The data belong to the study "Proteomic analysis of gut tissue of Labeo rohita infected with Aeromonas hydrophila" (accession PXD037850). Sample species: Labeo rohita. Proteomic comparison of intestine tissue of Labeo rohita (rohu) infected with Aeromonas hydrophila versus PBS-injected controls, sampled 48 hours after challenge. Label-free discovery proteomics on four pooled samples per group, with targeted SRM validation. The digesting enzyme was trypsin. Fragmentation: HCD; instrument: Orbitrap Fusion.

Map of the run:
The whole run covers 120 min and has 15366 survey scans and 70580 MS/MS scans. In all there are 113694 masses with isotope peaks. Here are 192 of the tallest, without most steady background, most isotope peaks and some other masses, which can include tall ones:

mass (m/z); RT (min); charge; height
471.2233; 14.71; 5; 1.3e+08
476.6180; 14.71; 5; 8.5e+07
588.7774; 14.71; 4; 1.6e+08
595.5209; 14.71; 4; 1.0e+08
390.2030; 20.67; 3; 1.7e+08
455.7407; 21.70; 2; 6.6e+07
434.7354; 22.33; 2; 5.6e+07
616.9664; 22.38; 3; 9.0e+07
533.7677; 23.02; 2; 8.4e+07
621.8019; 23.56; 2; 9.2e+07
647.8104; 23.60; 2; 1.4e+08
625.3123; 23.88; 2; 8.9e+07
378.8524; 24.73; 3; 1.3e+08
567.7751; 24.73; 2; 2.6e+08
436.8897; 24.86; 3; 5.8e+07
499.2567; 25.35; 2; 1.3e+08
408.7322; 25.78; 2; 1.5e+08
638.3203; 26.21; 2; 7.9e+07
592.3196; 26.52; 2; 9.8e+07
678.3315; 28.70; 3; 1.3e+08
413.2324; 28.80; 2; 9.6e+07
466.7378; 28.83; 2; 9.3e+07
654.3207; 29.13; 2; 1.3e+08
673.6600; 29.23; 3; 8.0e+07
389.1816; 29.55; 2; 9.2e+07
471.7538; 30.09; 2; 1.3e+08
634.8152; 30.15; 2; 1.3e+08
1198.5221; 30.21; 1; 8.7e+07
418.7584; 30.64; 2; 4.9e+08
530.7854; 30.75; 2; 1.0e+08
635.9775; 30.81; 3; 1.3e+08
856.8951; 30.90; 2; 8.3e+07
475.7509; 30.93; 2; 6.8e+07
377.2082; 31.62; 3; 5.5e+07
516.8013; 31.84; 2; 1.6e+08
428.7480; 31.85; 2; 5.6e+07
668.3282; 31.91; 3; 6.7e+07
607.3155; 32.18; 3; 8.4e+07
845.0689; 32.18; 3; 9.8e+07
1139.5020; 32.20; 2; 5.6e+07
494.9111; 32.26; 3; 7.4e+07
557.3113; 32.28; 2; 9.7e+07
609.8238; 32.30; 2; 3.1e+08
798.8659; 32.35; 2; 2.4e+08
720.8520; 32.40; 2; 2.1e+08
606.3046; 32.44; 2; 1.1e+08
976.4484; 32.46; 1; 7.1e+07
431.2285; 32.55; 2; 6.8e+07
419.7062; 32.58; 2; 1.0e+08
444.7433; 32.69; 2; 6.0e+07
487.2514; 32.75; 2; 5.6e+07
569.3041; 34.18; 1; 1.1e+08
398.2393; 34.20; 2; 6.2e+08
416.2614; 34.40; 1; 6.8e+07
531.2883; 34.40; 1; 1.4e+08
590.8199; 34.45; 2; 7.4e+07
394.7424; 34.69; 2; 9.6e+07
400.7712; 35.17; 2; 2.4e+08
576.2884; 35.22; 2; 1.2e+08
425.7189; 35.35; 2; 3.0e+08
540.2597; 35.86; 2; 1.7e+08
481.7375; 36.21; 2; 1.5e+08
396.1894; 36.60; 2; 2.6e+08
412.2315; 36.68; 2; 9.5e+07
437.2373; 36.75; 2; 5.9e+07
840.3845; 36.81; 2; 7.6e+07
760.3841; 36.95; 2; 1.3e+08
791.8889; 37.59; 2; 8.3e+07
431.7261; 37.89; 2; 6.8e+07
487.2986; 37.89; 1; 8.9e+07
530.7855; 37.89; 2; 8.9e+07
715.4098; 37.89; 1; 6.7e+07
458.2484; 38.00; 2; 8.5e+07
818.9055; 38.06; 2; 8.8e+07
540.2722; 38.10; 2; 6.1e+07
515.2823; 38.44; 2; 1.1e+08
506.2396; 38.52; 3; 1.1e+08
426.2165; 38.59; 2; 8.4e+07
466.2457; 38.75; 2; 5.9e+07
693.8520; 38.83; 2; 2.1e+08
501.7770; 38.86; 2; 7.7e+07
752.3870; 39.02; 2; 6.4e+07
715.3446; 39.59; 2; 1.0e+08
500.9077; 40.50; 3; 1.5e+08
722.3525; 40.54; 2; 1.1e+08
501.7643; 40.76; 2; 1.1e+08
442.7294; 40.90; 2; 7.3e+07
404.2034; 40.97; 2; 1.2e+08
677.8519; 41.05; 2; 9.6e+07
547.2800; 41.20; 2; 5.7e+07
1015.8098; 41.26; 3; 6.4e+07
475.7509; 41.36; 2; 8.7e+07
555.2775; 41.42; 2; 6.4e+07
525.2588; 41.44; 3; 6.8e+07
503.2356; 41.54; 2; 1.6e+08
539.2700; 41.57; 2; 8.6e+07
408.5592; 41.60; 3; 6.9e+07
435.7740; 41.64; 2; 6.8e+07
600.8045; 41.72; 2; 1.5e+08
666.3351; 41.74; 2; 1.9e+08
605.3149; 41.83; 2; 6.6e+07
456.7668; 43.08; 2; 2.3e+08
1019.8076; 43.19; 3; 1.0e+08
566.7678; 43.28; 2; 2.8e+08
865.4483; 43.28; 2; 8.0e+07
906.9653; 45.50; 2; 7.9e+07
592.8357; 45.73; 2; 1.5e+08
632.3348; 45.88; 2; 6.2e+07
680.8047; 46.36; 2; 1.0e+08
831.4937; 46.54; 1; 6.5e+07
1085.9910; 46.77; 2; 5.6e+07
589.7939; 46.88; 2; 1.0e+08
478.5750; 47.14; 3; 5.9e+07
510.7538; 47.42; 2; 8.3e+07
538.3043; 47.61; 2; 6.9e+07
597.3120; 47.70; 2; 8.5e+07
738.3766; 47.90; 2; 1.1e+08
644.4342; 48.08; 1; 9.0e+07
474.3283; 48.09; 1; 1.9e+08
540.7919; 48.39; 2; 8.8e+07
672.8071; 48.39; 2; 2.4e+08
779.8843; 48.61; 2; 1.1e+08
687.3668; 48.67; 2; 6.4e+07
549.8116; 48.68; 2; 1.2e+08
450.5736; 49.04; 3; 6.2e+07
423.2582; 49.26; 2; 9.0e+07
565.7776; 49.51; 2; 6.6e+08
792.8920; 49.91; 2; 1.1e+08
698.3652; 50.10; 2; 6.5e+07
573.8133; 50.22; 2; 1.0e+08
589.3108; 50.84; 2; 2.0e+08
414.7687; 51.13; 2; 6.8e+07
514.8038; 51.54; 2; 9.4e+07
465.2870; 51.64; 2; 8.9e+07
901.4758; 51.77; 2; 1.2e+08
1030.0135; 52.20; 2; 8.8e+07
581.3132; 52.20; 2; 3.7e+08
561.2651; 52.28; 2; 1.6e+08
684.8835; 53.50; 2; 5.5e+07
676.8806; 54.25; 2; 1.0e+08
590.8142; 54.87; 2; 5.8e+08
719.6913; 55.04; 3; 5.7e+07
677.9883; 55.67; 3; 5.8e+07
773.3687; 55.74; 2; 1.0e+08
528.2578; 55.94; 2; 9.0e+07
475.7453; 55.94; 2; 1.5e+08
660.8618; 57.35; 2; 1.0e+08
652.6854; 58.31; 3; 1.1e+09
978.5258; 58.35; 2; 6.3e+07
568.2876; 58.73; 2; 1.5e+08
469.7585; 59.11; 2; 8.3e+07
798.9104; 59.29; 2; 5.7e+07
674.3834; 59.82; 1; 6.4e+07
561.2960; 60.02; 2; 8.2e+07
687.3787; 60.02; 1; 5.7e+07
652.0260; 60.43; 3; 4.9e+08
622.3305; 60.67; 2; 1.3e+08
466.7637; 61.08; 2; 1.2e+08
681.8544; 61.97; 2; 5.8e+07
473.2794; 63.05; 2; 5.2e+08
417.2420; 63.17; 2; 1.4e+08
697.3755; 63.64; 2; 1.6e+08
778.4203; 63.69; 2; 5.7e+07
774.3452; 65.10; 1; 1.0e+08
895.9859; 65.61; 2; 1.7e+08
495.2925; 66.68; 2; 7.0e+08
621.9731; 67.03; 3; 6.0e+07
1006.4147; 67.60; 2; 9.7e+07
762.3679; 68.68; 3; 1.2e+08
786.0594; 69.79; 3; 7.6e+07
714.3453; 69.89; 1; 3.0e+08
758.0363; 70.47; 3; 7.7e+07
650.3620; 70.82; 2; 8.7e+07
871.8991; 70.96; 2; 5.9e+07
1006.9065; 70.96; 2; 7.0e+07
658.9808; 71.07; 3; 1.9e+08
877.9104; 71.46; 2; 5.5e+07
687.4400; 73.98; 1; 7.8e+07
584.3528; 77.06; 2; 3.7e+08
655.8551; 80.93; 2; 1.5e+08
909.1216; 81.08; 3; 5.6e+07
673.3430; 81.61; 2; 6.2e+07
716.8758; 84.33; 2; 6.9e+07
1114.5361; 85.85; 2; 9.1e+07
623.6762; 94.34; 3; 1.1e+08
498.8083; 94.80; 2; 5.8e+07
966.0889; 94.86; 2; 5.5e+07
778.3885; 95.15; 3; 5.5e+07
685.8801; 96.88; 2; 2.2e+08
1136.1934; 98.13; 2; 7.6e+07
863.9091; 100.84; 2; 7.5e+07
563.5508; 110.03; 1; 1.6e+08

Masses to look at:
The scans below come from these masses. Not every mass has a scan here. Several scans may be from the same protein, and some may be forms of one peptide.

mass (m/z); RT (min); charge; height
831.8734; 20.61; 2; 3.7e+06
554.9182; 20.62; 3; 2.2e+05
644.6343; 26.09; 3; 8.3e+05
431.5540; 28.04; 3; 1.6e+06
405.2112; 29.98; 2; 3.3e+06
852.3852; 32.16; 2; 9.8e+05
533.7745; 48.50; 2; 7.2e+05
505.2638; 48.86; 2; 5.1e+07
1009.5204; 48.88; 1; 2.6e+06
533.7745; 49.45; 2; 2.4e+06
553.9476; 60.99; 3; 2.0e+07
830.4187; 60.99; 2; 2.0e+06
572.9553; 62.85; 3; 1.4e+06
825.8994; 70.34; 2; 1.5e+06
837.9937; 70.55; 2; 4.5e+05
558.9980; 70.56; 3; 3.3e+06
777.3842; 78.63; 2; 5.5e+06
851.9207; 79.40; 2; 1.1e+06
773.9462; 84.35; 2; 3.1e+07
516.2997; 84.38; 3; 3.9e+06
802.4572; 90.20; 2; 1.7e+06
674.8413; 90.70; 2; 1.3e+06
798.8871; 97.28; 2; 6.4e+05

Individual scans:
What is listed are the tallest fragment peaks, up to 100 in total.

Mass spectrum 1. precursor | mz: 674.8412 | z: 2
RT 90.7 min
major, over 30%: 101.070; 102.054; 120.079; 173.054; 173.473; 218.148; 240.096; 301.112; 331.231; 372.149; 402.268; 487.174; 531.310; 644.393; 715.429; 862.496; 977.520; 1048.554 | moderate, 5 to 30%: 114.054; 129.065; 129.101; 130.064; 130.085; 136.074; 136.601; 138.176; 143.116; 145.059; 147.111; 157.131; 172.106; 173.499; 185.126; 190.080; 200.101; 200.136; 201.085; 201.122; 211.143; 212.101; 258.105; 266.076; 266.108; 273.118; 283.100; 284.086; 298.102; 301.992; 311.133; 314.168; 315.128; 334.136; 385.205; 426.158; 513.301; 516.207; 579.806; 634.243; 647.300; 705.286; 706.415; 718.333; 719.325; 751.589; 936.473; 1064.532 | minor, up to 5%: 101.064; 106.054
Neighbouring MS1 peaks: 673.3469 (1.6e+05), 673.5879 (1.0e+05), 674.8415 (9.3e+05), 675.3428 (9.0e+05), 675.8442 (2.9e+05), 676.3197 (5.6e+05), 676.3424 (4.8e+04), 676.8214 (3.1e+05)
ID: (carb)-EQADFAIEALAK
How sure: good
Source protein: Myosin-11-like isoform X1 (ROHU_015601, A0A498NNZ3)
Fragment assignments: 101.070 immonium Q, 102.054 immonium E, 120.079 immonium F, 129.101 y1-H2O, 130.085 y1-NH3, 145.059 a1, 147.111 y1, 157.131 int. AI-CO, 172.106 int. QA-CO, 173.054 b1, 185.126 int. AI, 200.101 int. QA, 200.136 y2-H2O, 201.085 int. EA, 201.122 y2-NH3, 218.148 y2, 273.118 a2, 283.100 b2-H2O, 284.086 b2-NH3, 301.112 b2, 314.168 int. AIE, 315.128 int. QAD, 331.231 y3, 334.136 int. ADF, 372.149 b3, 385.205 int. AIEA, 402.268 y4, 487.174 b4, 513.301 y5-H2O, 531.310 y5, 579.806 y11-H2O^2, 634.243 b5, 644.393 y6, 715.429 y7, 862.496 y8, 977.520 y9, 1048.554 y10

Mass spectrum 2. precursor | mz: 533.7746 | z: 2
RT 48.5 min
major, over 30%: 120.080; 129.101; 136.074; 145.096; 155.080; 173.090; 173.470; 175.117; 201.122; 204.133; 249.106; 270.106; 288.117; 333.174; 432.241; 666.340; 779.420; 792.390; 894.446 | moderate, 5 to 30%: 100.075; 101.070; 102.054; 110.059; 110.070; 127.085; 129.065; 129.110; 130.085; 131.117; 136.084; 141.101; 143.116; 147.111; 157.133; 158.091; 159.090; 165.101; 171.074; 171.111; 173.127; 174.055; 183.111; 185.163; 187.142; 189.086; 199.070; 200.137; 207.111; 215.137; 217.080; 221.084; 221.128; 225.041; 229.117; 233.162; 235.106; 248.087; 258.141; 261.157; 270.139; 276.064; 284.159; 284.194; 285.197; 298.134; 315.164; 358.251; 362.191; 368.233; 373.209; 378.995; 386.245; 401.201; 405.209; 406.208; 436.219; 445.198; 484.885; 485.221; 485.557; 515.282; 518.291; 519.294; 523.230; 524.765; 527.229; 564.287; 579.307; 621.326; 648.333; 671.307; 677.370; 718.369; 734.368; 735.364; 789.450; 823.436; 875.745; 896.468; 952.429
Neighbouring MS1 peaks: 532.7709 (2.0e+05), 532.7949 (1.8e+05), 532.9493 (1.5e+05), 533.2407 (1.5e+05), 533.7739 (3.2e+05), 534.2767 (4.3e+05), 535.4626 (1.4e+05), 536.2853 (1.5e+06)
ID: ATDISFVE(cam)K
How sure: fair
Source protein: Myosin-11-like isoform X1 (ROHU_015601, A0A498NNZ3), if the peptide is right
Fragment assignments: 120.080 immonium F, 129.101 y1-H2O, 130.085 y1-NH3, 145.096 a2, 147.111 y1, 155.080 b2-H2O, 173.090 b2, 270.106 b3-H2O, 288.117 b3, 315.164 y2-H2O, 333.174 y2, 401.201 b4, 432.241 y3, 524.765 precursor-H2O^2, 579.307 y4, 648.333 y5-H2O, 666.340 y5, 734.368 b7, 779.420 y6, 894.446 y7

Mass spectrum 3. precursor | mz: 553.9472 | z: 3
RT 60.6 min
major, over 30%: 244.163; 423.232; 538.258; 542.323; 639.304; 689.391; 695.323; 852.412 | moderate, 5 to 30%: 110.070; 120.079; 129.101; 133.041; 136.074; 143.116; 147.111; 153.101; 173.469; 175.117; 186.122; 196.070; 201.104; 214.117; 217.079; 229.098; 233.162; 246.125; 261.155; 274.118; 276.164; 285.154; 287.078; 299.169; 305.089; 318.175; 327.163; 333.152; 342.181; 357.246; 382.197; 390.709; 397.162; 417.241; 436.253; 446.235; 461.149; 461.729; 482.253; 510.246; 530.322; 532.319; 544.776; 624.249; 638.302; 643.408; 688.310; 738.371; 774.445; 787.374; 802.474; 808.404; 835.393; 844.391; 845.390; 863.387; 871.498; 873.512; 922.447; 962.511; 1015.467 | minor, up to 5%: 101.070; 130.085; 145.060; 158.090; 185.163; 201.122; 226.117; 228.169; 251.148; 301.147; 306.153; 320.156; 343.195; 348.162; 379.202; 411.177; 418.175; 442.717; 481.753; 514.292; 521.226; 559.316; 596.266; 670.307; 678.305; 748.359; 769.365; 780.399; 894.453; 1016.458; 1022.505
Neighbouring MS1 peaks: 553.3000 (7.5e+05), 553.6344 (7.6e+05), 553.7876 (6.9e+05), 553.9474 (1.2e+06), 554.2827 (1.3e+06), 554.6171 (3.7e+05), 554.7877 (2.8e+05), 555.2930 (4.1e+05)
ID: VC(cam)HLQGINVTDFTR
How sure: firm
Source protein: Myosin-11-like isoform X1 (ROHU_015601, A0A498NNZ3)
Fragment assignments: 101.070 immonium Q, 110.070 immonium H, 120.079 immonium F, 133.041 immonium C(cam), 158.090 y1-NH3, 175.117 y1, 276.164 y2, 285.154 int. GIN, 299.169 int. LQG, 320.156 y5^2, 348.162 b6^2, 397.162 b3, 411.177 int. C(cam)HL, 423.232 y3, 461.729 b8^2, 482.253 a4, 510.246 b4, 521.226 y4-NH3, 538.258 y4, 638.302 b5, 639.304 y5, 695.323 b6, 738.371 y6, 808.404 b7, 835.393 y7-NH3, 852.412 y7, 894.453 a8, 922.447 b8

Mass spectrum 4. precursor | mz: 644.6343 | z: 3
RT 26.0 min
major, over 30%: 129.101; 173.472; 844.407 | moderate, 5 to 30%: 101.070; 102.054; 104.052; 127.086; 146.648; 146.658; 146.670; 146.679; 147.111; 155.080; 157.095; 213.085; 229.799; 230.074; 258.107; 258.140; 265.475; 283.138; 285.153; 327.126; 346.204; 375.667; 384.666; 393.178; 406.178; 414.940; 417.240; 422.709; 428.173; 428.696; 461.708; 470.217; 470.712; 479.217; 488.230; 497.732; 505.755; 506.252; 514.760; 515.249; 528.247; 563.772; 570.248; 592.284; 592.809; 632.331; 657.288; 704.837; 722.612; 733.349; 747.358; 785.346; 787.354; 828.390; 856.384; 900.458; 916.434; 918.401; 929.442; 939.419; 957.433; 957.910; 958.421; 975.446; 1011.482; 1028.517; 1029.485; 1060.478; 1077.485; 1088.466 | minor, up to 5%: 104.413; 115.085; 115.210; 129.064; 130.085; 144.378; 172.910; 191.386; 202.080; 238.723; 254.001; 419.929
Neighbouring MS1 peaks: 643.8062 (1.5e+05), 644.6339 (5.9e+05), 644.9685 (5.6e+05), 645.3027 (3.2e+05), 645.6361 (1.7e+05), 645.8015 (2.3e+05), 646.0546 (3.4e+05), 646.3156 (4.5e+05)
ID: ERNQEQATMPDNTAAQK
How sure: firm
Source protein: Myosin-11-like isoform X1 (ROHU_015601, A0A498NNZ3)
Fragment assignments: 101.070 immonium Q, 102.054 a1, 104.052 immonium M, 129.101 y1-H2O, 130.085 y1-NH3, 147.111 y1, 202.080 int. DN-CO, 213.085 int. PD, 230.074 int. DN, 258.107 int. QE, 258.140 y2-NH3, 327.126 int. PDN, 346.204 y3, 384.666 b6-NH3^2, 393.178 b6^2, 417.240 y4, 422.709 y8^2, 428.173 int. PDNT, 428.696 b7^2, 470.217 b8-H2O^2, 479.217 b8^2, 488.230 y9^2, 528.247 b4, 570.248 int. PDNTAA, 632.331 y6, 657.288 b5, 747.358 y7, 785.346 b6, 828.390 a7, 844.407 y8, 856.384 b7, 939.419 b8-H2O, 957.433 b8, 958.421 y9-NH3, 975.446 y9, 1060.478 a9, 1088.466 b9

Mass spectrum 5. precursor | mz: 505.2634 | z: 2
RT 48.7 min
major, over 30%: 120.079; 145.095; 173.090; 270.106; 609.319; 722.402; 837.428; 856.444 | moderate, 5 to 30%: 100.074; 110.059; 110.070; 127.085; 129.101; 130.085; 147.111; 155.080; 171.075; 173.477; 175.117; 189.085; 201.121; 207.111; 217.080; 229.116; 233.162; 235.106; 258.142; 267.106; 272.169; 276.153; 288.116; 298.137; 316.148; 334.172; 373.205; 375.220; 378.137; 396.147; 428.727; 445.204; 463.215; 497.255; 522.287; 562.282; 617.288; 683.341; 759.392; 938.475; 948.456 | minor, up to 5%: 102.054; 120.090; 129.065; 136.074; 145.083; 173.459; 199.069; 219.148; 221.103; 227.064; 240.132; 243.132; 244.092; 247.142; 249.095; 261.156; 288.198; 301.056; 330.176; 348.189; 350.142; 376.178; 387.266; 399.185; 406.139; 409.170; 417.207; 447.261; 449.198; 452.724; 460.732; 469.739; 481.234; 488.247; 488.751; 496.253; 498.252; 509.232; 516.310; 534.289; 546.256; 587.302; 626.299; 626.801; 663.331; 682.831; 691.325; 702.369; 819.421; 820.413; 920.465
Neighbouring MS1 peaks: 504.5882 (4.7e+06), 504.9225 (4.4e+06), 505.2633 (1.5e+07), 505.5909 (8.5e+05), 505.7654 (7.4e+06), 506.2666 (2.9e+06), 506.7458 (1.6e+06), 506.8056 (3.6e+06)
ID: ATDISFVEK
How sure: firm
Source protein: Myosin-11-like isoform X1 (ROHU_015601, A0A498NNZ3)
Fragment assignments: 102.054 immonium E, 120.079 immonium F, 129.101 y1-H2O, 130.085 y1-NH3, 145.095 a2, 147.111 y1, 155.080 b2-H2O, 173.090 b2, 189.085 int. TD-CO, 199.069 int. TD-H2O, 201.121 int. IS, 207.111 int. SF-CO, 217.080 int. TD, 219.148 int. FV-CO, 229.116 int. DI, 235.106 int. SF, 247.142 int. FV, 258.142 y2-H2O, 270.106 b3-H2O, 276.153 y2, 288.116 b3, 298.137 int. DIS-H2O, 316.148 int. DIS, 330.176 int. ISF-H2O, 334.172 int. SFV, 348.189 int. ISF, 375.220 y3, 460.732 y8-H2O^2, 463.215 int. DISF, 469.739 y8^2, 496.253 precursor-H2O^2, 522.287 y4, 609.319 y5, 617.288 b6-H2O, 722.402 y6, 819.421 y7-H2O, 837.428 y7, 920.465 y8-H2O, 938.475 y8
Probably co-isolated: FLEEHPGGEEVLR, 3+, precursor 504.59. Ions: 175.117 y1, 261.156 b2, 288.198 y2, 387.266 y3, 516.310 y4, 702.369 y6, 759.392 y7, 856.444 y8

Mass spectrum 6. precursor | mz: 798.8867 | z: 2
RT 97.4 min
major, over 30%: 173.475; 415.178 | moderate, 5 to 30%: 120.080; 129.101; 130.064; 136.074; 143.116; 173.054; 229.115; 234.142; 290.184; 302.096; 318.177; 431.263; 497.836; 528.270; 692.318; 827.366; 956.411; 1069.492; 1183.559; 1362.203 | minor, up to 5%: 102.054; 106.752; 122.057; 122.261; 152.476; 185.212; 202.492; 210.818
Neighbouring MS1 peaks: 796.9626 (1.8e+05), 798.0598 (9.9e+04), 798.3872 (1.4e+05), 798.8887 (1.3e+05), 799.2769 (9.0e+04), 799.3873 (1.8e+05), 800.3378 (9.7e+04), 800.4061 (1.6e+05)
ID: (carb)-EELLLENFNNYR
How sure: good
Source protein: Myosin-11-like isoform X1 (ROHU_015601, A0A498NNZ3)
Fragment assignments: 102.054 immonium E, 120.080 immonium F, 136.074 immonium Y, 173.054 b1, 302.096 b2, 415.178 b3, 827.366 y6, 956.411 y7, 1069.492 y8

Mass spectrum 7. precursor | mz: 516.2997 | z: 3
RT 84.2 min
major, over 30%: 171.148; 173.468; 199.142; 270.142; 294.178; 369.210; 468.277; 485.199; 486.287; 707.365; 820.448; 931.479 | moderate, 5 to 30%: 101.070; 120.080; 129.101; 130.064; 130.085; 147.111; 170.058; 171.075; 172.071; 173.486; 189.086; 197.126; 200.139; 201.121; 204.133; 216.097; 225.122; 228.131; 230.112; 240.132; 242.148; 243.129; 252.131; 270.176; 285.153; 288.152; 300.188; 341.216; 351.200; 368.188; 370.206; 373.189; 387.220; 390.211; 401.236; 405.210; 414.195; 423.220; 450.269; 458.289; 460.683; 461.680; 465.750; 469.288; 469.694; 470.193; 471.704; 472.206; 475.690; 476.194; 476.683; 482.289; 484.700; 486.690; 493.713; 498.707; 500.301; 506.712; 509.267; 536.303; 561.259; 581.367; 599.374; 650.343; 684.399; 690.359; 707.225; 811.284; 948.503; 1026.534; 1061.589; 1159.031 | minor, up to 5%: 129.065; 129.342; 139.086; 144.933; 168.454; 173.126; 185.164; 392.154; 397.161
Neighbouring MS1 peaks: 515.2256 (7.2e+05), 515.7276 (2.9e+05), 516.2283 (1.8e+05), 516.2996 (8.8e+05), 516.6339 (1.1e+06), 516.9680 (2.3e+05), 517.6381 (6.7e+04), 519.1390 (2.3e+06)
ID: VVSTVLQLGNIEFK
How sure: firm
Source protein: Myosin-11-like isoform X1 (ROHU_015601, A0A498NNZ3)
Fragment assignments: 101.070 immonium Q, 120.080 immonium F, 129.101 y1-H2O, 130.085 y1-NH3, 147.111 y1, 171.075 int. ST-H2O, 171.148 a2, 172.071 int. GN, 173.126 int. TV-CO, 189.086 int. ST, 199.142 b2, 200.139 int. NI-CO, 201.121 int. TV, 225.122 int. IE-H2O, 228.131 int. NI, 242.148 int. LQ, 243.129 int. IE, 270.142 int. VST-H2O, 285.153 int. LGN, 288.152 int. VST, 294.178 y2, 341.216 int. VLQ, 369.210 b4-H2O, 387.220 b4, 401.236 int. STVL, 405.210 y3-H2O, 414.195 int. GNIE, 423.220 y3, 458.289 a5, 465.750 y8-H2O^2, 468.277 b5-H2O, 486.287 b5, 536.303 y4, 599.374 b6, 650.343 y5, 707.365 y6, 820.448 y7, 931.479 y8-NH3, 948.503 y8, 1061.589 y9

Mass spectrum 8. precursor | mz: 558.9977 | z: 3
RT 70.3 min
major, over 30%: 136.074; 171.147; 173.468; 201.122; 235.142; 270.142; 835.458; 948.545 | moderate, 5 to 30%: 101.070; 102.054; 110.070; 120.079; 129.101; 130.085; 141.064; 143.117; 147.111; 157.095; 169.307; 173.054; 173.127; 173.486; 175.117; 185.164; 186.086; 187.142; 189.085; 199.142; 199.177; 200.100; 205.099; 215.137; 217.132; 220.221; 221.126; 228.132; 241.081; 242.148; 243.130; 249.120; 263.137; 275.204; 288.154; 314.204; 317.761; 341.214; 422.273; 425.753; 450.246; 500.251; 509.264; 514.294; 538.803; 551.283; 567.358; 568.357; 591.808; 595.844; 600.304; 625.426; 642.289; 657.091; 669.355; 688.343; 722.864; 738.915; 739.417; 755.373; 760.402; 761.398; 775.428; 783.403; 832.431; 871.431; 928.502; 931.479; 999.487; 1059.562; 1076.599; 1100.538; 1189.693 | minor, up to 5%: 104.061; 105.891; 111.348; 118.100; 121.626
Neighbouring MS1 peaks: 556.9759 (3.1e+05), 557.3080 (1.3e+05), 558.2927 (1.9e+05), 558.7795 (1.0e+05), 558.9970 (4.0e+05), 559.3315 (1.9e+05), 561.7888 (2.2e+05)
Against scan 7, the neutral mass is about 128.09 Da heavier. Recurring here: scan 7's b2 and y1. Moved by the same mass: that scan's y2 to 422.273 (y3 here), y6 to 835.458 (y7 here), y7 to 948.545 (y8 here), y8 to 1076.599 (y9 here).
ID: VVSTVLQLGNIEFKK
How sure: firm
Source protein: Myosin-11-like isoform X1 (ROHU_015601, A0A498NNZ3)
Fragment assignments: 101.070 immonium Q, 102.054 immonium E, 120.079 immonium F, 129.101 y1-H2O, 130.085 y1-NH3, 147.111 y1, 171.147 a2, 199.142 b2, 270.142 int. VST-H2O, 275.204 y2, 288.154 int. VST, 314.204 int. TVL, 341.214 int. VLQ, 422.273 y3, 538.803 y9^2, 738.915 y13^2, 739.417 y13^2 isotope, 835.458 y7, 948.545 y8, 1059.562 y9-NH3, 1076.599 y9

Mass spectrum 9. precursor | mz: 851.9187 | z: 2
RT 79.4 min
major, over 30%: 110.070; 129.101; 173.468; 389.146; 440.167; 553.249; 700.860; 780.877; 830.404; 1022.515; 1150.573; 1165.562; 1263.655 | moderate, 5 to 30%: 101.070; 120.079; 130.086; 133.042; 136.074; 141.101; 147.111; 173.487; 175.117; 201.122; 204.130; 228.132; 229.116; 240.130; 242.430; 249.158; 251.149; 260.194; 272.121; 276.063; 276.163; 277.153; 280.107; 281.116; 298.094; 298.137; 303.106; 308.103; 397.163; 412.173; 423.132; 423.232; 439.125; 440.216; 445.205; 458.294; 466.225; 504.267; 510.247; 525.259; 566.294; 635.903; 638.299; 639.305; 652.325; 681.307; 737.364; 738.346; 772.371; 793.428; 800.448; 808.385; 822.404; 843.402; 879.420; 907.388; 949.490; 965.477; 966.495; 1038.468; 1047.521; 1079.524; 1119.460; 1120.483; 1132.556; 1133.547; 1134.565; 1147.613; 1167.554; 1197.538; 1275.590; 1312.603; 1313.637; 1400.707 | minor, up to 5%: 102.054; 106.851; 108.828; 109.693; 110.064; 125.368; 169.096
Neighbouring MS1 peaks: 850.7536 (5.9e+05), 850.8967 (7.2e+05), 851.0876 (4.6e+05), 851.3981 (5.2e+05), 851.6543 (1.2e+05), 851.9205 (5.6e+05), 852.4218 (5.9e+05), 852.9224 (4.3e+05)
Compared with scan 3, the neutral mass is about 43.00 Da heavier. The peaks in common include scan 3's y1, y2, y3 and y5. Shifted by that mass: that scan's b3 to 440.167, b4 to 553.249, b5 to 681.307.
ID: (carb)-VC(cam)HLQGINVTDFTR
How sure: good
Source protein: Myosin-11-like isoform X1 (ROHU_015601, A0A498NNZ3)
Fragment assignments: 101.070 immonium Q, 110.070 immonium H, 120.079 immonium F, 133.042 immonium C(cam), 175.117 y1, 201.122 int. VT, 228.132 int. IN, 251.149 int. HL, 276.163 y2, 298.094 int. C(cam)H, 303.106 b2, 412.173 a3, 423.232 y3, 440.167 b3, 553.249 b4, 639.305 y5, 681.307 b5, 700.860 y12^2, 780.877 y13^2, 843.402 precursor-NH3^2, 1022.515 y9, 1132.556 y10-H2O, 1133.547 y10-NH3, 1150.573 y10, 1165.562 b10, 1263.655 y11, 1400.707 y12

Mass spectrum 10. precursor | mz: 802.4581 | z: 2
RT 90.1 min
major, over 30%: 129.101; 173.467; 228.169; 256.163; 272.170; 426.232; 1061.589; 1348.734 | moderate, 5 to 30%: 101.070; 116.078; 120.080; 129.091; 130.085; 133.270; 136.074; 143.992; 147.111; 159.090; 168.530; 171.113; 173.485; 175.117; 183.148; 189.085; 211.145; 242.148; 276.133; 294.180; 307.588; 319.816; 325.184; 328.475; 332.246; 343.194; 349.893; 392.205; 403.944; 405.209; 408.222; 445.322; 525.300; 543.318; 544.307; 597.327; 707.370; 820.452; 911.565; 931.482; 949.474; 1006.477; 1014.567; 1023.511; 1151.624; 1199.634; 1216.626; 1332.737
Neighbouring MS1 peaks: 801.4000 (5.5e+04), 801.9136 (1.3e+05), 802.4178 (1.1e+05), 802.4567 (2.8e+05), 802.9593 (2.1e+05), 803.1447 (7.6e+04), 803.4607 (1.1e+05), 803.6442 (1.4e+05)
Against scan 7, this peptide measures about 57.02 Da heavier. The peaks in common include that scan's y1, y2, y6, y7 and y9. Shifted by that mass: scan 7's b2 to 256.163.
ID: (cam)-VVSTVLQLGNIEFK
How sure: fair
Source protein: Myosin-11-like isoform X1 (ROHU_015601, A0A498NNZ3), if the peptide is right
Fragment assignments: 101.070 immonium Q, 120.080 immonium F, 129.101 a1, 130.085 y1-NH3, 147.111 y1, 171.113 int. LG, 189.085 int. ST, 228.169 a2, 242.148 int. LQ, 256.163 b2, 294.180 y2, 325.184 b3-H2O, 343.194 b3, 405.209 y3-H2O, 426.232 b4-H2O, 525.300 b5-H2O, 707.370 y6, 820.452 y7, 931.482 y8-NH3, 1061.589 y9, 1348.734 y12

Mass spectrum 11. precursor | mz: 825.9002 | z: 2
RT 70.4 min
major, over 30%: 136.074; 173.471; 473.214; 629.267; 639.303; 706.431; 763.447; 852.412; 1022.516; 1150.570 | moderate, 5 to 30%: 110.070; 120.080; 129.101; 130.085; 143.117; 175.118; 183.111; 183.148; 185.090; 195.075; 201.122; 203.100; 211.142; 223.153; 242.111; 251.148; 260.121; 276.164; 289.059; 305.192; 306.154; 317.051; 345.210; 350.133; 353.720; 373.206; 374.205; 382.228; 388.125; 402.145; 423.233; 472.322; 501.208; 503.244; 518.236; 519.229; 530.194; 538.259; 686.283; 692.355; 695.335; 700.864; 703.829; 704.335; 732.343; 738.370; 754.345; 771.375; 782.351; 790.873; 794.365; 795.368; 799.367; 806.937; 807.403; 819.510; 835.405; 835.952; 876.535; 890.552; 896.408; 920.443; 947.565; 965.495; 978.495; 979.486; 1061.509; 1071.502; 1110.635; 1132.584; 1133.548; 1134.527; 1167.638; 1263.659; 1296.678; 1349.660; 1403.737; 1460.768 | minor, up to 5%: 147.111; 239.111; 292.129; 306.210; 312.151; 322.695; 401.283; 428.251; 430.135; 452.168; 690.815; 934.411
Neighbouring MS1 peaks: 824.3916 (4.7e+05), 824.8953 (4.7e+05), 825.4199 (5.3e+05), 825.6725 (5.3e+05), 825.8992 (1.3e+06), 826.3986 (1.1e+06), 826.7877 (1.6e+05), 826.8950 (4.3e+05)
Against scan 3, the neutral mass is about 9.03 Da lighter. Recurring here: scan 3's y1, y2, y3, y4, y5, y6 and y7. Shifted by that mass: that scan's b3 to 388.125, b4 to 501.208, b5 to 629.267, b6 to 686.283, b7 to 799.367.
ID: VC(triox)HLQGINVTDFTR
How sure: good
Source protein: Myosin-11-like isoform X1 (ROHU_015601, A0A498NNZ3)
Fragment assignments: 110.070 immonium H, 120.080 immonium F, 175.118 y1, 183.111 int. VT-H2O, 201.122 int. VT, 223.153 int. HL-CO, 251.148 int. HL, 276.164 y2, 289.059 int. C(triox)H, 388.125 b3, 423.233 y3, 473.214 a4, 501.208 b4, 503.244 y9-NH3^2, 530.194 int. C(triox)HLQ, 538.259 y4, 629.267 b5, 639.303 y5, 686.283 b6, 692.355 y12-NH3^2, 700.864 y12^2, 738.370 y6, 771.375 a7, 782.351 b7-NH3, 799.367 b7, 852.412 y7, 965.495 y8, 1022.516 y9, 1133.548 y10-NH3, 1150.570 y10, 1263.659 y11

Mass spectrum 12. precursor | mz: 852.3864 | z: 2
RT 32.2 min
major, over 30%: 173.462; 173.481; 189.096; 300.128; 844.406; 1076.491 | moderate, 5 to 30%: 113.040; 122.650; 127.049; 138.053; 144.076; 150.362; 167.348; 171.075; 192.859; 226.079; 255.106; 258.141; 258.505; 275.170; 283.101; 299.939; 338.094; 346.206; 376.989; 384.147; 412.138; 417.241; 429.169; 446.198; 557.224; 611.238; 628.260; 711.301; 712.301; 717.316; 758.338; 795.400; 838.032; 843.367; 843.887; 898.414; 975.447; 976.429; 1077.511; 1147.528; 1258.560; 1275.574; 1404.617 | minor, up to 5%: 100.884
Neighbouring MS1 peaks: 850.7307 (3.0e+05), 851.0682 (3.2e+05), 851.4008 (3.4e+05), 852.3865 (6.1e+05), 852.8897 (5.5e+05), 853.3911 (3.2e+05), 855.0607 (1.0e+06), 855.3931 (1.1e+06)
Relative to scan 4, the neutral mass is about 228.12 Da lighter. The peaks in common include that scan's y3, y4, y8 and y9. Shifted by that mass: that scan's b4 to 300.128 (b2 here), b5 to 429.169 (b3 here), b6 to 557.224 (b4 here), b7 to 628.260 (b5 here).
ID: (cam)-NQEQATMPDNTAAQK
How sure: tentative
Source protein: Myosin-11-like isoform X1 (ROHU_015601, A0A498NNZ3), if the peptide is right
Fragment assignments: 144.076 a1, 258.141 y2-NH3, 275.170 y2, 283.101 b2-NH3, 300.128 b2, 346.206 y3, 412.138 b3-NH3, 417.241 y4, 429.169 b3, 557.224 b4, 611.238 b5-NH3, 628.260 b5, 711.301 b6-H2O, 758.338 y14-NH3^2, 843.367 precursor-H2O^2, 844.406 y8, 975.447 y9, 1076.491 y10, 1147.528 y11, 1258.560 y12-NH3, 1275.574 y12, 1404.617 y13

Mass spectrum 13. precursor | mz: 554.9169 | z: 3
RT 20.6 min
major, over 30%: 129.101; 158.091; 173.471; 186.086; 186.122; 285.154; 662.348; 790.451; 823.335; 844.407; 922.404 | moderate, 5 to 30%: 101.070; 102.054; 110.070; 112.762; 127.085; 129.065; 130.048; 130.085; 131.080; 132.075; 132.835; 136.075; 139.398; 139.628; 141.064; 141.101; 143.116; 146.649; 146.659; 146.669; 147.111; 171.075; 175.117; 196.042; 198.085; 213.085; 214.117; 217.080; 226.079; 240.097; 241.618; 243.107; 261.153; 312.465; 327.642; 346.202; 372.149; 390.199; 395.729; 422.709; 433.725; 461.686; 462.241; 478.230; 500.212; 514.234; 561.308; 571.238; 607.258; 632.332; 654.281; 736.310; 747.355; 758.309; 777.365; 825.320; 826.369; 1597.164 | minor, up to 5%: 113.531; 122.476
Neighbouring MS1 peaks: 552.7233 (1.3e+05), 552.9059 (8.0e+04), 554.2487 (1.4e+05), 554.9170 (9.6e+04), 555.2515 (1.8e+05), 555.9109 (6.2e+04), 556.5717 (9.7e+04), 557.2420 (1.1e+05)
Against scan 4, the neutral mass is about 269.15 Da lighter. Shared peaks include that scan's y1, y3, y6, y7, y8 and y8^2.
ID: NQEQATM(ox)PDNTAAQK
How sure: firm
Source protein: Myosin-11-like isoform X1 (ROHU_015601, A0A498NNZ3)
Fragment assignments: 101.070 immonium Q, 102.054 immonium E, 129.101 y1-H2O, 130.085 y1-NH3, 147.111 y1, 226.079 b2-NH3, 243.107 b2, 346.202 y3, 372.149 b3, 422.709 y8^2, 500.212 b4, 571.238 b5, 632.332 y6, 654.281 b6-H2O, 747.355 y7, 844.407 y8

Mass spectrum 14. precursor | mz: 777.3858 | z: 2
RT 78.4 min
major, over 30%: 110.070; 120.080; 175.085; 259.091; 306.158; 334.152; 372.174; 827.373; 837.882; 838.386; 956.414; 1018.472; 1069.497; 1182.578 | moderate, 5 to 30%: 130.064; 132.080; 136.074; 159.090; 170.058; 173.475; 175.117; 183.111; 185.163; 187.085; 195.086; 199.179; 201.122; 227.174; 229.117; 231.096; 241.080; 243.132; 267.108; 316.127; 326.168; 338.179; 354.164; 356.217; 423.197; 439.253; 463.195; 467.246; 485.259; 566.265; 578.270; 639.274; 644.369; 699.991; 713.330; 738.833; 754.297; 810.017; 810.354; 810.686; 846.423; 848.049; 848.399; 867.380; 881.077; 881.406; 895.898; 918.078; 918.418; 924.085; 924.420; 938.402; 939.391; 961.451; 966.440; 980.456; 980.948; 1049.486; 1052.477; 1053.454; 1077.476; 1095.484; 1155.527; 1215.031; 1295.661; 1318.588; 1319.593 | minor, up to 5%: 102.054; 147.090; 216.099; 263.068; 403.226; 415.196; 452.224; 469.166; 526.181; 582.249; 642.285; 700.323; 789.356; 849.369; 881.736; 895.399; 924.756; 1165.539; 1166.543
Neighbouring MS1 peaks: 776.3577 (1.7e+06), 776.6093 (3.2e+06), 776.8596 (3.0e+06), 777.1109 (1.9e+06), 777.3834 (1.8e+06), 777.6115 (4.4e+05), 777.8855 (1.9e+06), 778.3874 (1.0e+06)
Relative to scan 6, the neutral mass is about 43.00 Da lighter. Shared peaks include scan 6's y6, y7 and y8. Shifted by that mass: scan 6's b2 to 259.091, b3 to 372.174.
ID: EELLLENFNNYR
How sure: firm
Source protein: Myosin-11-like isoform X1 (ROHU_015601, A0A498NNZ3)
Fragment assignments: 102.054 a1, 120.080 immonium F, 136.074 immonium Y, 175.117 y1, 199.179 int. LL-CO, 227.174 int. LL, 231.096 a2, 241.080 b2-H2O, 243.132 int. EL, 259.091 b2, 338.179 y2, 354.164 b3-H2O, 356.217 int. ELL, 372.174 b3, 452.224 y3, 467.246 b4-H2O, 485.259 b4, 566.265 y4, 713.330 y5, 810.354 y6-NH3, 827.373 y6, 938.402 y7-H2O, 939.391 y7-NH3, 956.414 y7, 1052.477 y8-NH3, 1069.497 y8, 1182.578 y9, 1295.661 y10
Probably co-isolated: FWEVISDEHGIDPTGTYHGDSDLQLDR, 4+, precursor 776.36. Ions: 334.152 b2, 403.226 y3, 463.195 b3, 644.369 y5, 846.423 y7, 961.451 y8, 1018.472 y9, 1155.527 y10, 1318.588 y11

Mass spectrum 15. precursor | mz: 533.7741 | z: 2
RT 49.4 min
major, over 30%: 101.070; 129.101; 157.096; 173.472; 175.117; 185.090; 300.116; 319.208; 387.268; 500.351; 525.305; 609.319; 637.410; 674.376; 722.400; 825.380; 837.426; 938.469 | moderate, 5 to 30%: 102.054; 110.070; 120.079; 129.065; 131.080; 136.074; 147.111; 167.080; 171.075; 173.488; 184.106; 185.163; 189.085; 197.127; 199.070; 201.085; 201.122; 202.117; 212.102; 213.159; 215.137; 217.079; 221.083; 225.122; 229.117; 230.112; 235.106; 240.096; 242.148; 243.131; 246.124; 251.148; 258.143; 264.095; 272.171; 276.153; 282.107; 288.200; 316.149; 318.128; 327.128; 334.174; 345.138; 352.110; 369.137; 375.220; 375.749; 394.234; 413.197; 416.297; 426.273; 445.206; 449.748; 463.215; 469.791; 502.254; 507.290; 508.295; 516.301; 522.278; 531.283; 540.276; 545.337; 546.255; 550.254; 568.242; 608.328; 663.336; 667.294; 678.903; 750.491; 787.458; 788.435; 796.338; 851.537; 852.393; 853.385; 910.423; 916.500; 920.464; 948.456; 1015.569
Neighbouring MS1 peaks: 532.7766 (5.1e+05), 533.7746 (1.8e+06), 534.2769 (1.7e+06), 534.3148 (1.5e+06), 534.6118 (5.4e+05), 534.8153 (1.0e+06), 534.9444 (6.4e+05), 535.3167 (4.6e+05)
Compared with scan 5, this peptide measures about 57.02 Da heavier. The peaks in common include scan 5's y1, y2, y3, y5, y6, y7 and y8. Moved by the same mass: scan 5's b2 to 230.112, b3 to 345.138.
ID: (cam)-ATDISFVEK
How sure: good
Source protein: Myosin-11-like isoform X1 (ROHU_015601, A0A498NNZ3)
Fragment assignments: 101.070 a1, 102.054 immonium E, 120.079 immonium F, 129.065 b1, 129.101 y1-H2O, 147.111 y1, 202.117 a2, 212.102 b2-H2O, 230.112 b2, 258.143 y2-H2O, 276.153 y2, 316.149 int. DIS, 327.128 b3-H2O, 334.174 int. SFV, 345.138 b3, 375.220 y3, 463.215 int. DISF, 609.319 y5, 722.400 y6, 837.426 y7, 920.464 y8-H2O, 938.469 y8

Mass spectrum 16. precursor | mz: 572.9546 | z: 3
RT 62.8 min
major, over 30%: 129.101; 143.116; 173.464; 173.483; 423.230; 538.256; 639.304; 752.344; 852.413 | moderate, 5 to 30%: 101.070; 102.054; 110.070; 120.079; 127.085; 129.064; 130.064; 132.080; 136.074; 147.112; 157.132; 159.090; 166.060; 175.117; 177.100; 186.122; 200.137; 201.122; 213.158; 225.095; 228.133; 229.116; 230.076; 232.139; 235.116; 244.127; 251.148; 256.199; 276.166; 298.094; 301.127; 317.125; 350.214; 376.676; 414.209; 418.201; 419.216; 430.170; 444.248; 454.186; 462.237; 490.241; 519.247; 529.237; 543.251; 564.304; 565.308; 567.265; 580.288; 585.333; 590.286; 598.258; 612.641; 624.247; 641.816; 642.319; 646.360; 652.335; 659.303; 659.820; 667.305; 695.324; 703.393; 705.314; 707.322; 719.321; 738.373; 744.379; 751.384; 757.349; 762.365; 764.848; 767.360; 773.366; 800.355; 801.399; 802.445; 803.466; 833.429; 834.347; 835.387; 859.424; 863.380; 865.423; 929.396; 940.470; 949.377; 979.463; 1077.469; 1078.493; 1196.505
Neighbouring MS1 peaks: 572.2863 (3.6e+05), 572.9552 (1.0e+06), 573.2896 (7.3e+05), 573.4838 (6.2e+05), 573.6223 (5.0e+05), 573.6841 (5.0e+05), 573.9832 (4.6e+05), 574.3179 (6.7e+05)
Compared with scan 3, this peptide measures about 57.02 Da heavier. The peaks in common include that scan's y1, y2, y3, y4, y5, y6 and y7. Moved by the same mass, divided by the ion's charge: scan 3's b3 to 454.186, b4 to 567.265, b5 to 695.324, b6 to 752.344, b6^2 to 376.676.
ID: (cam)-VC(cam)HLQGINVTDFTR
How sure: fair
Other candidates: VC(cam)H(cam)LQGINVTDFTR (speculative)
Positional isomers that this scan does not fully resolve.
Source protein: Myosin-11-like isoform X1 (ROHU_015601, A0A498NNZ3)
Fragment assignments (top candidate): 101.070 immonium Q, 110.070 immonium H, 120.079 immonium F, 129.101 a1, 175.117 y1, 276.166 y2, 317.125 b2, 376.676 b6^2, 418.201 y7-NH3^2, 423.230 y3, 454.186 b3, 490.241 b8^2, 538.256 y4, 567.265 b4, 639.304 y5, 695.324 b5, 738.373 y6, 752.344 b6, 835.387 y7-NH3, 852.413 y7, 865.423 b7, 979.463 b8

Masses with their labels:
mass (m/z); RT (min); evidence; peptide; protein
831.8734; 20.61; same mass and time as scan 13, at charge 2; NQEQATM(ox)PDNTAAQK; Myosin-11-like isoform X1 (A0A498NNZ3)
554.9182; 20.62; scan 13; NQEQATM(ox)PDNTAAQK; Myosin-11-like isoform X1 (A0A498NNZ3)
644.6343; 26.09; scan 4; ERNQEQATMPDNTAAQK; Myosin-11-like isoform X1 (A0A498NNZ3)
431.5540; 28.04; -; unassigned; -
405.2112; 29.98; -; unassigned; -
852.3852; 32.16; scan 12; (cam)-NQEQATMPDNTAAQK (uncertain); Myosin-11-like isoform X1 (A0A498NNZ3), if the peptide is right
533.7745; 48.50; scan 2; ATDISFVE(cam)K (uncertain); Myosin-11-like isoform X1 (A0A498NNZ3), if the peptide is right
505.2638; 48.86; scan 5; ATDISFVEK; Myosin-11-like isoform X1 (A0A498NNZ3)
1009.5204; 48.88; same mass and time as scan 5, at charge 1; ATDISFVEK; Myosin-11-like isoform X1 (A0A498NNZ3)
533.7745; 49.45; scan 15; (cam)-ATDISFVEK; Myosin-11-like isoform X1 (A0A498NNZ3)
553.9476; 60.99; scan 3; VC(cam)HLQGINVTDFTR; Myosin-11-like isoform X1 (A0A498NNZ3)
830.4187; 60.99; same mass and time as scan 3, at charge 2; VC(cam)HLQGINVTDFTR; Myosin-11-like isoform X1 (A0A498NNZ3)
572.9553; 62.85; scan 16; (cam)-VC(cam)HLQGINVTDFTR (site uncertain); Myosin-11-like isoform X1 (A0A498NNZ3)
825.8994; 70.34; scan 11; VC(triox)HLQGINVTDFTR; Myosin-11-like isoform X1 (A0A498NNZ3)
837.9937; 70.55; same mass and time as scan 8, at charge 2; VVSTVLQLGNIEFKK; Myosin-11-like isoform X1 (A0A498NNZ3)
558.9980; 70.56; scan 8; VVSTVLQLGNIEFKK; Myosin-11-like isoform X1 (A0A498NNZ3)
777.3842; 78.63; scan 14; EELLLENFNNYR; Myosin-11-like isoform X1 (A0A498NNZ3)
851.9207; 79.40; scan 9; (carb)-VC(cam)HLQGINVTDFTR; Myosin-11-like isoform X1 (A0A498NNZ3)
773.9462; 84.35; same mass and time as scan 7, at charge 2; VVSTVLQLGNIEFK; Myosin-11-like isoform X1 (A0A498NNZ3)
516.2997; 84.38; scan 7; VVSTVLQLGNIEFK; Myosin-11-like isoform X1 (A0A498NNZ3)
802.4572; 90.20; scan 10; (cam)-VVSTVLQLGNIEFK (uncertain); Myosin-11-like isoform X1 (A0A498NNZ3), if the peptide is right
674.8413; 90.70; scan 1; (carb)-EQADFAIEALAK; Myosin-11-like isoform X1 (A0A498NNZ3)
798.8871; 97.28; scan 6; (carb)-EELLLENFNNYR; Myosin-11-like isoform X1 (A0A498NNZ3)

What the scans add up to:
- Scans 1, 3, 4, 5, 6, 7, 8, 9, 11, 13, 14, 15 and 16: 8 peptides of Myosin-11-like isoform X1 (ROHU_015601, A0A498NNZ3). These scans cover residues 295-306, 347-392, 413-424 and 484-492 of its 1816 residues. Scans 2, 10 and 12 may belong here too.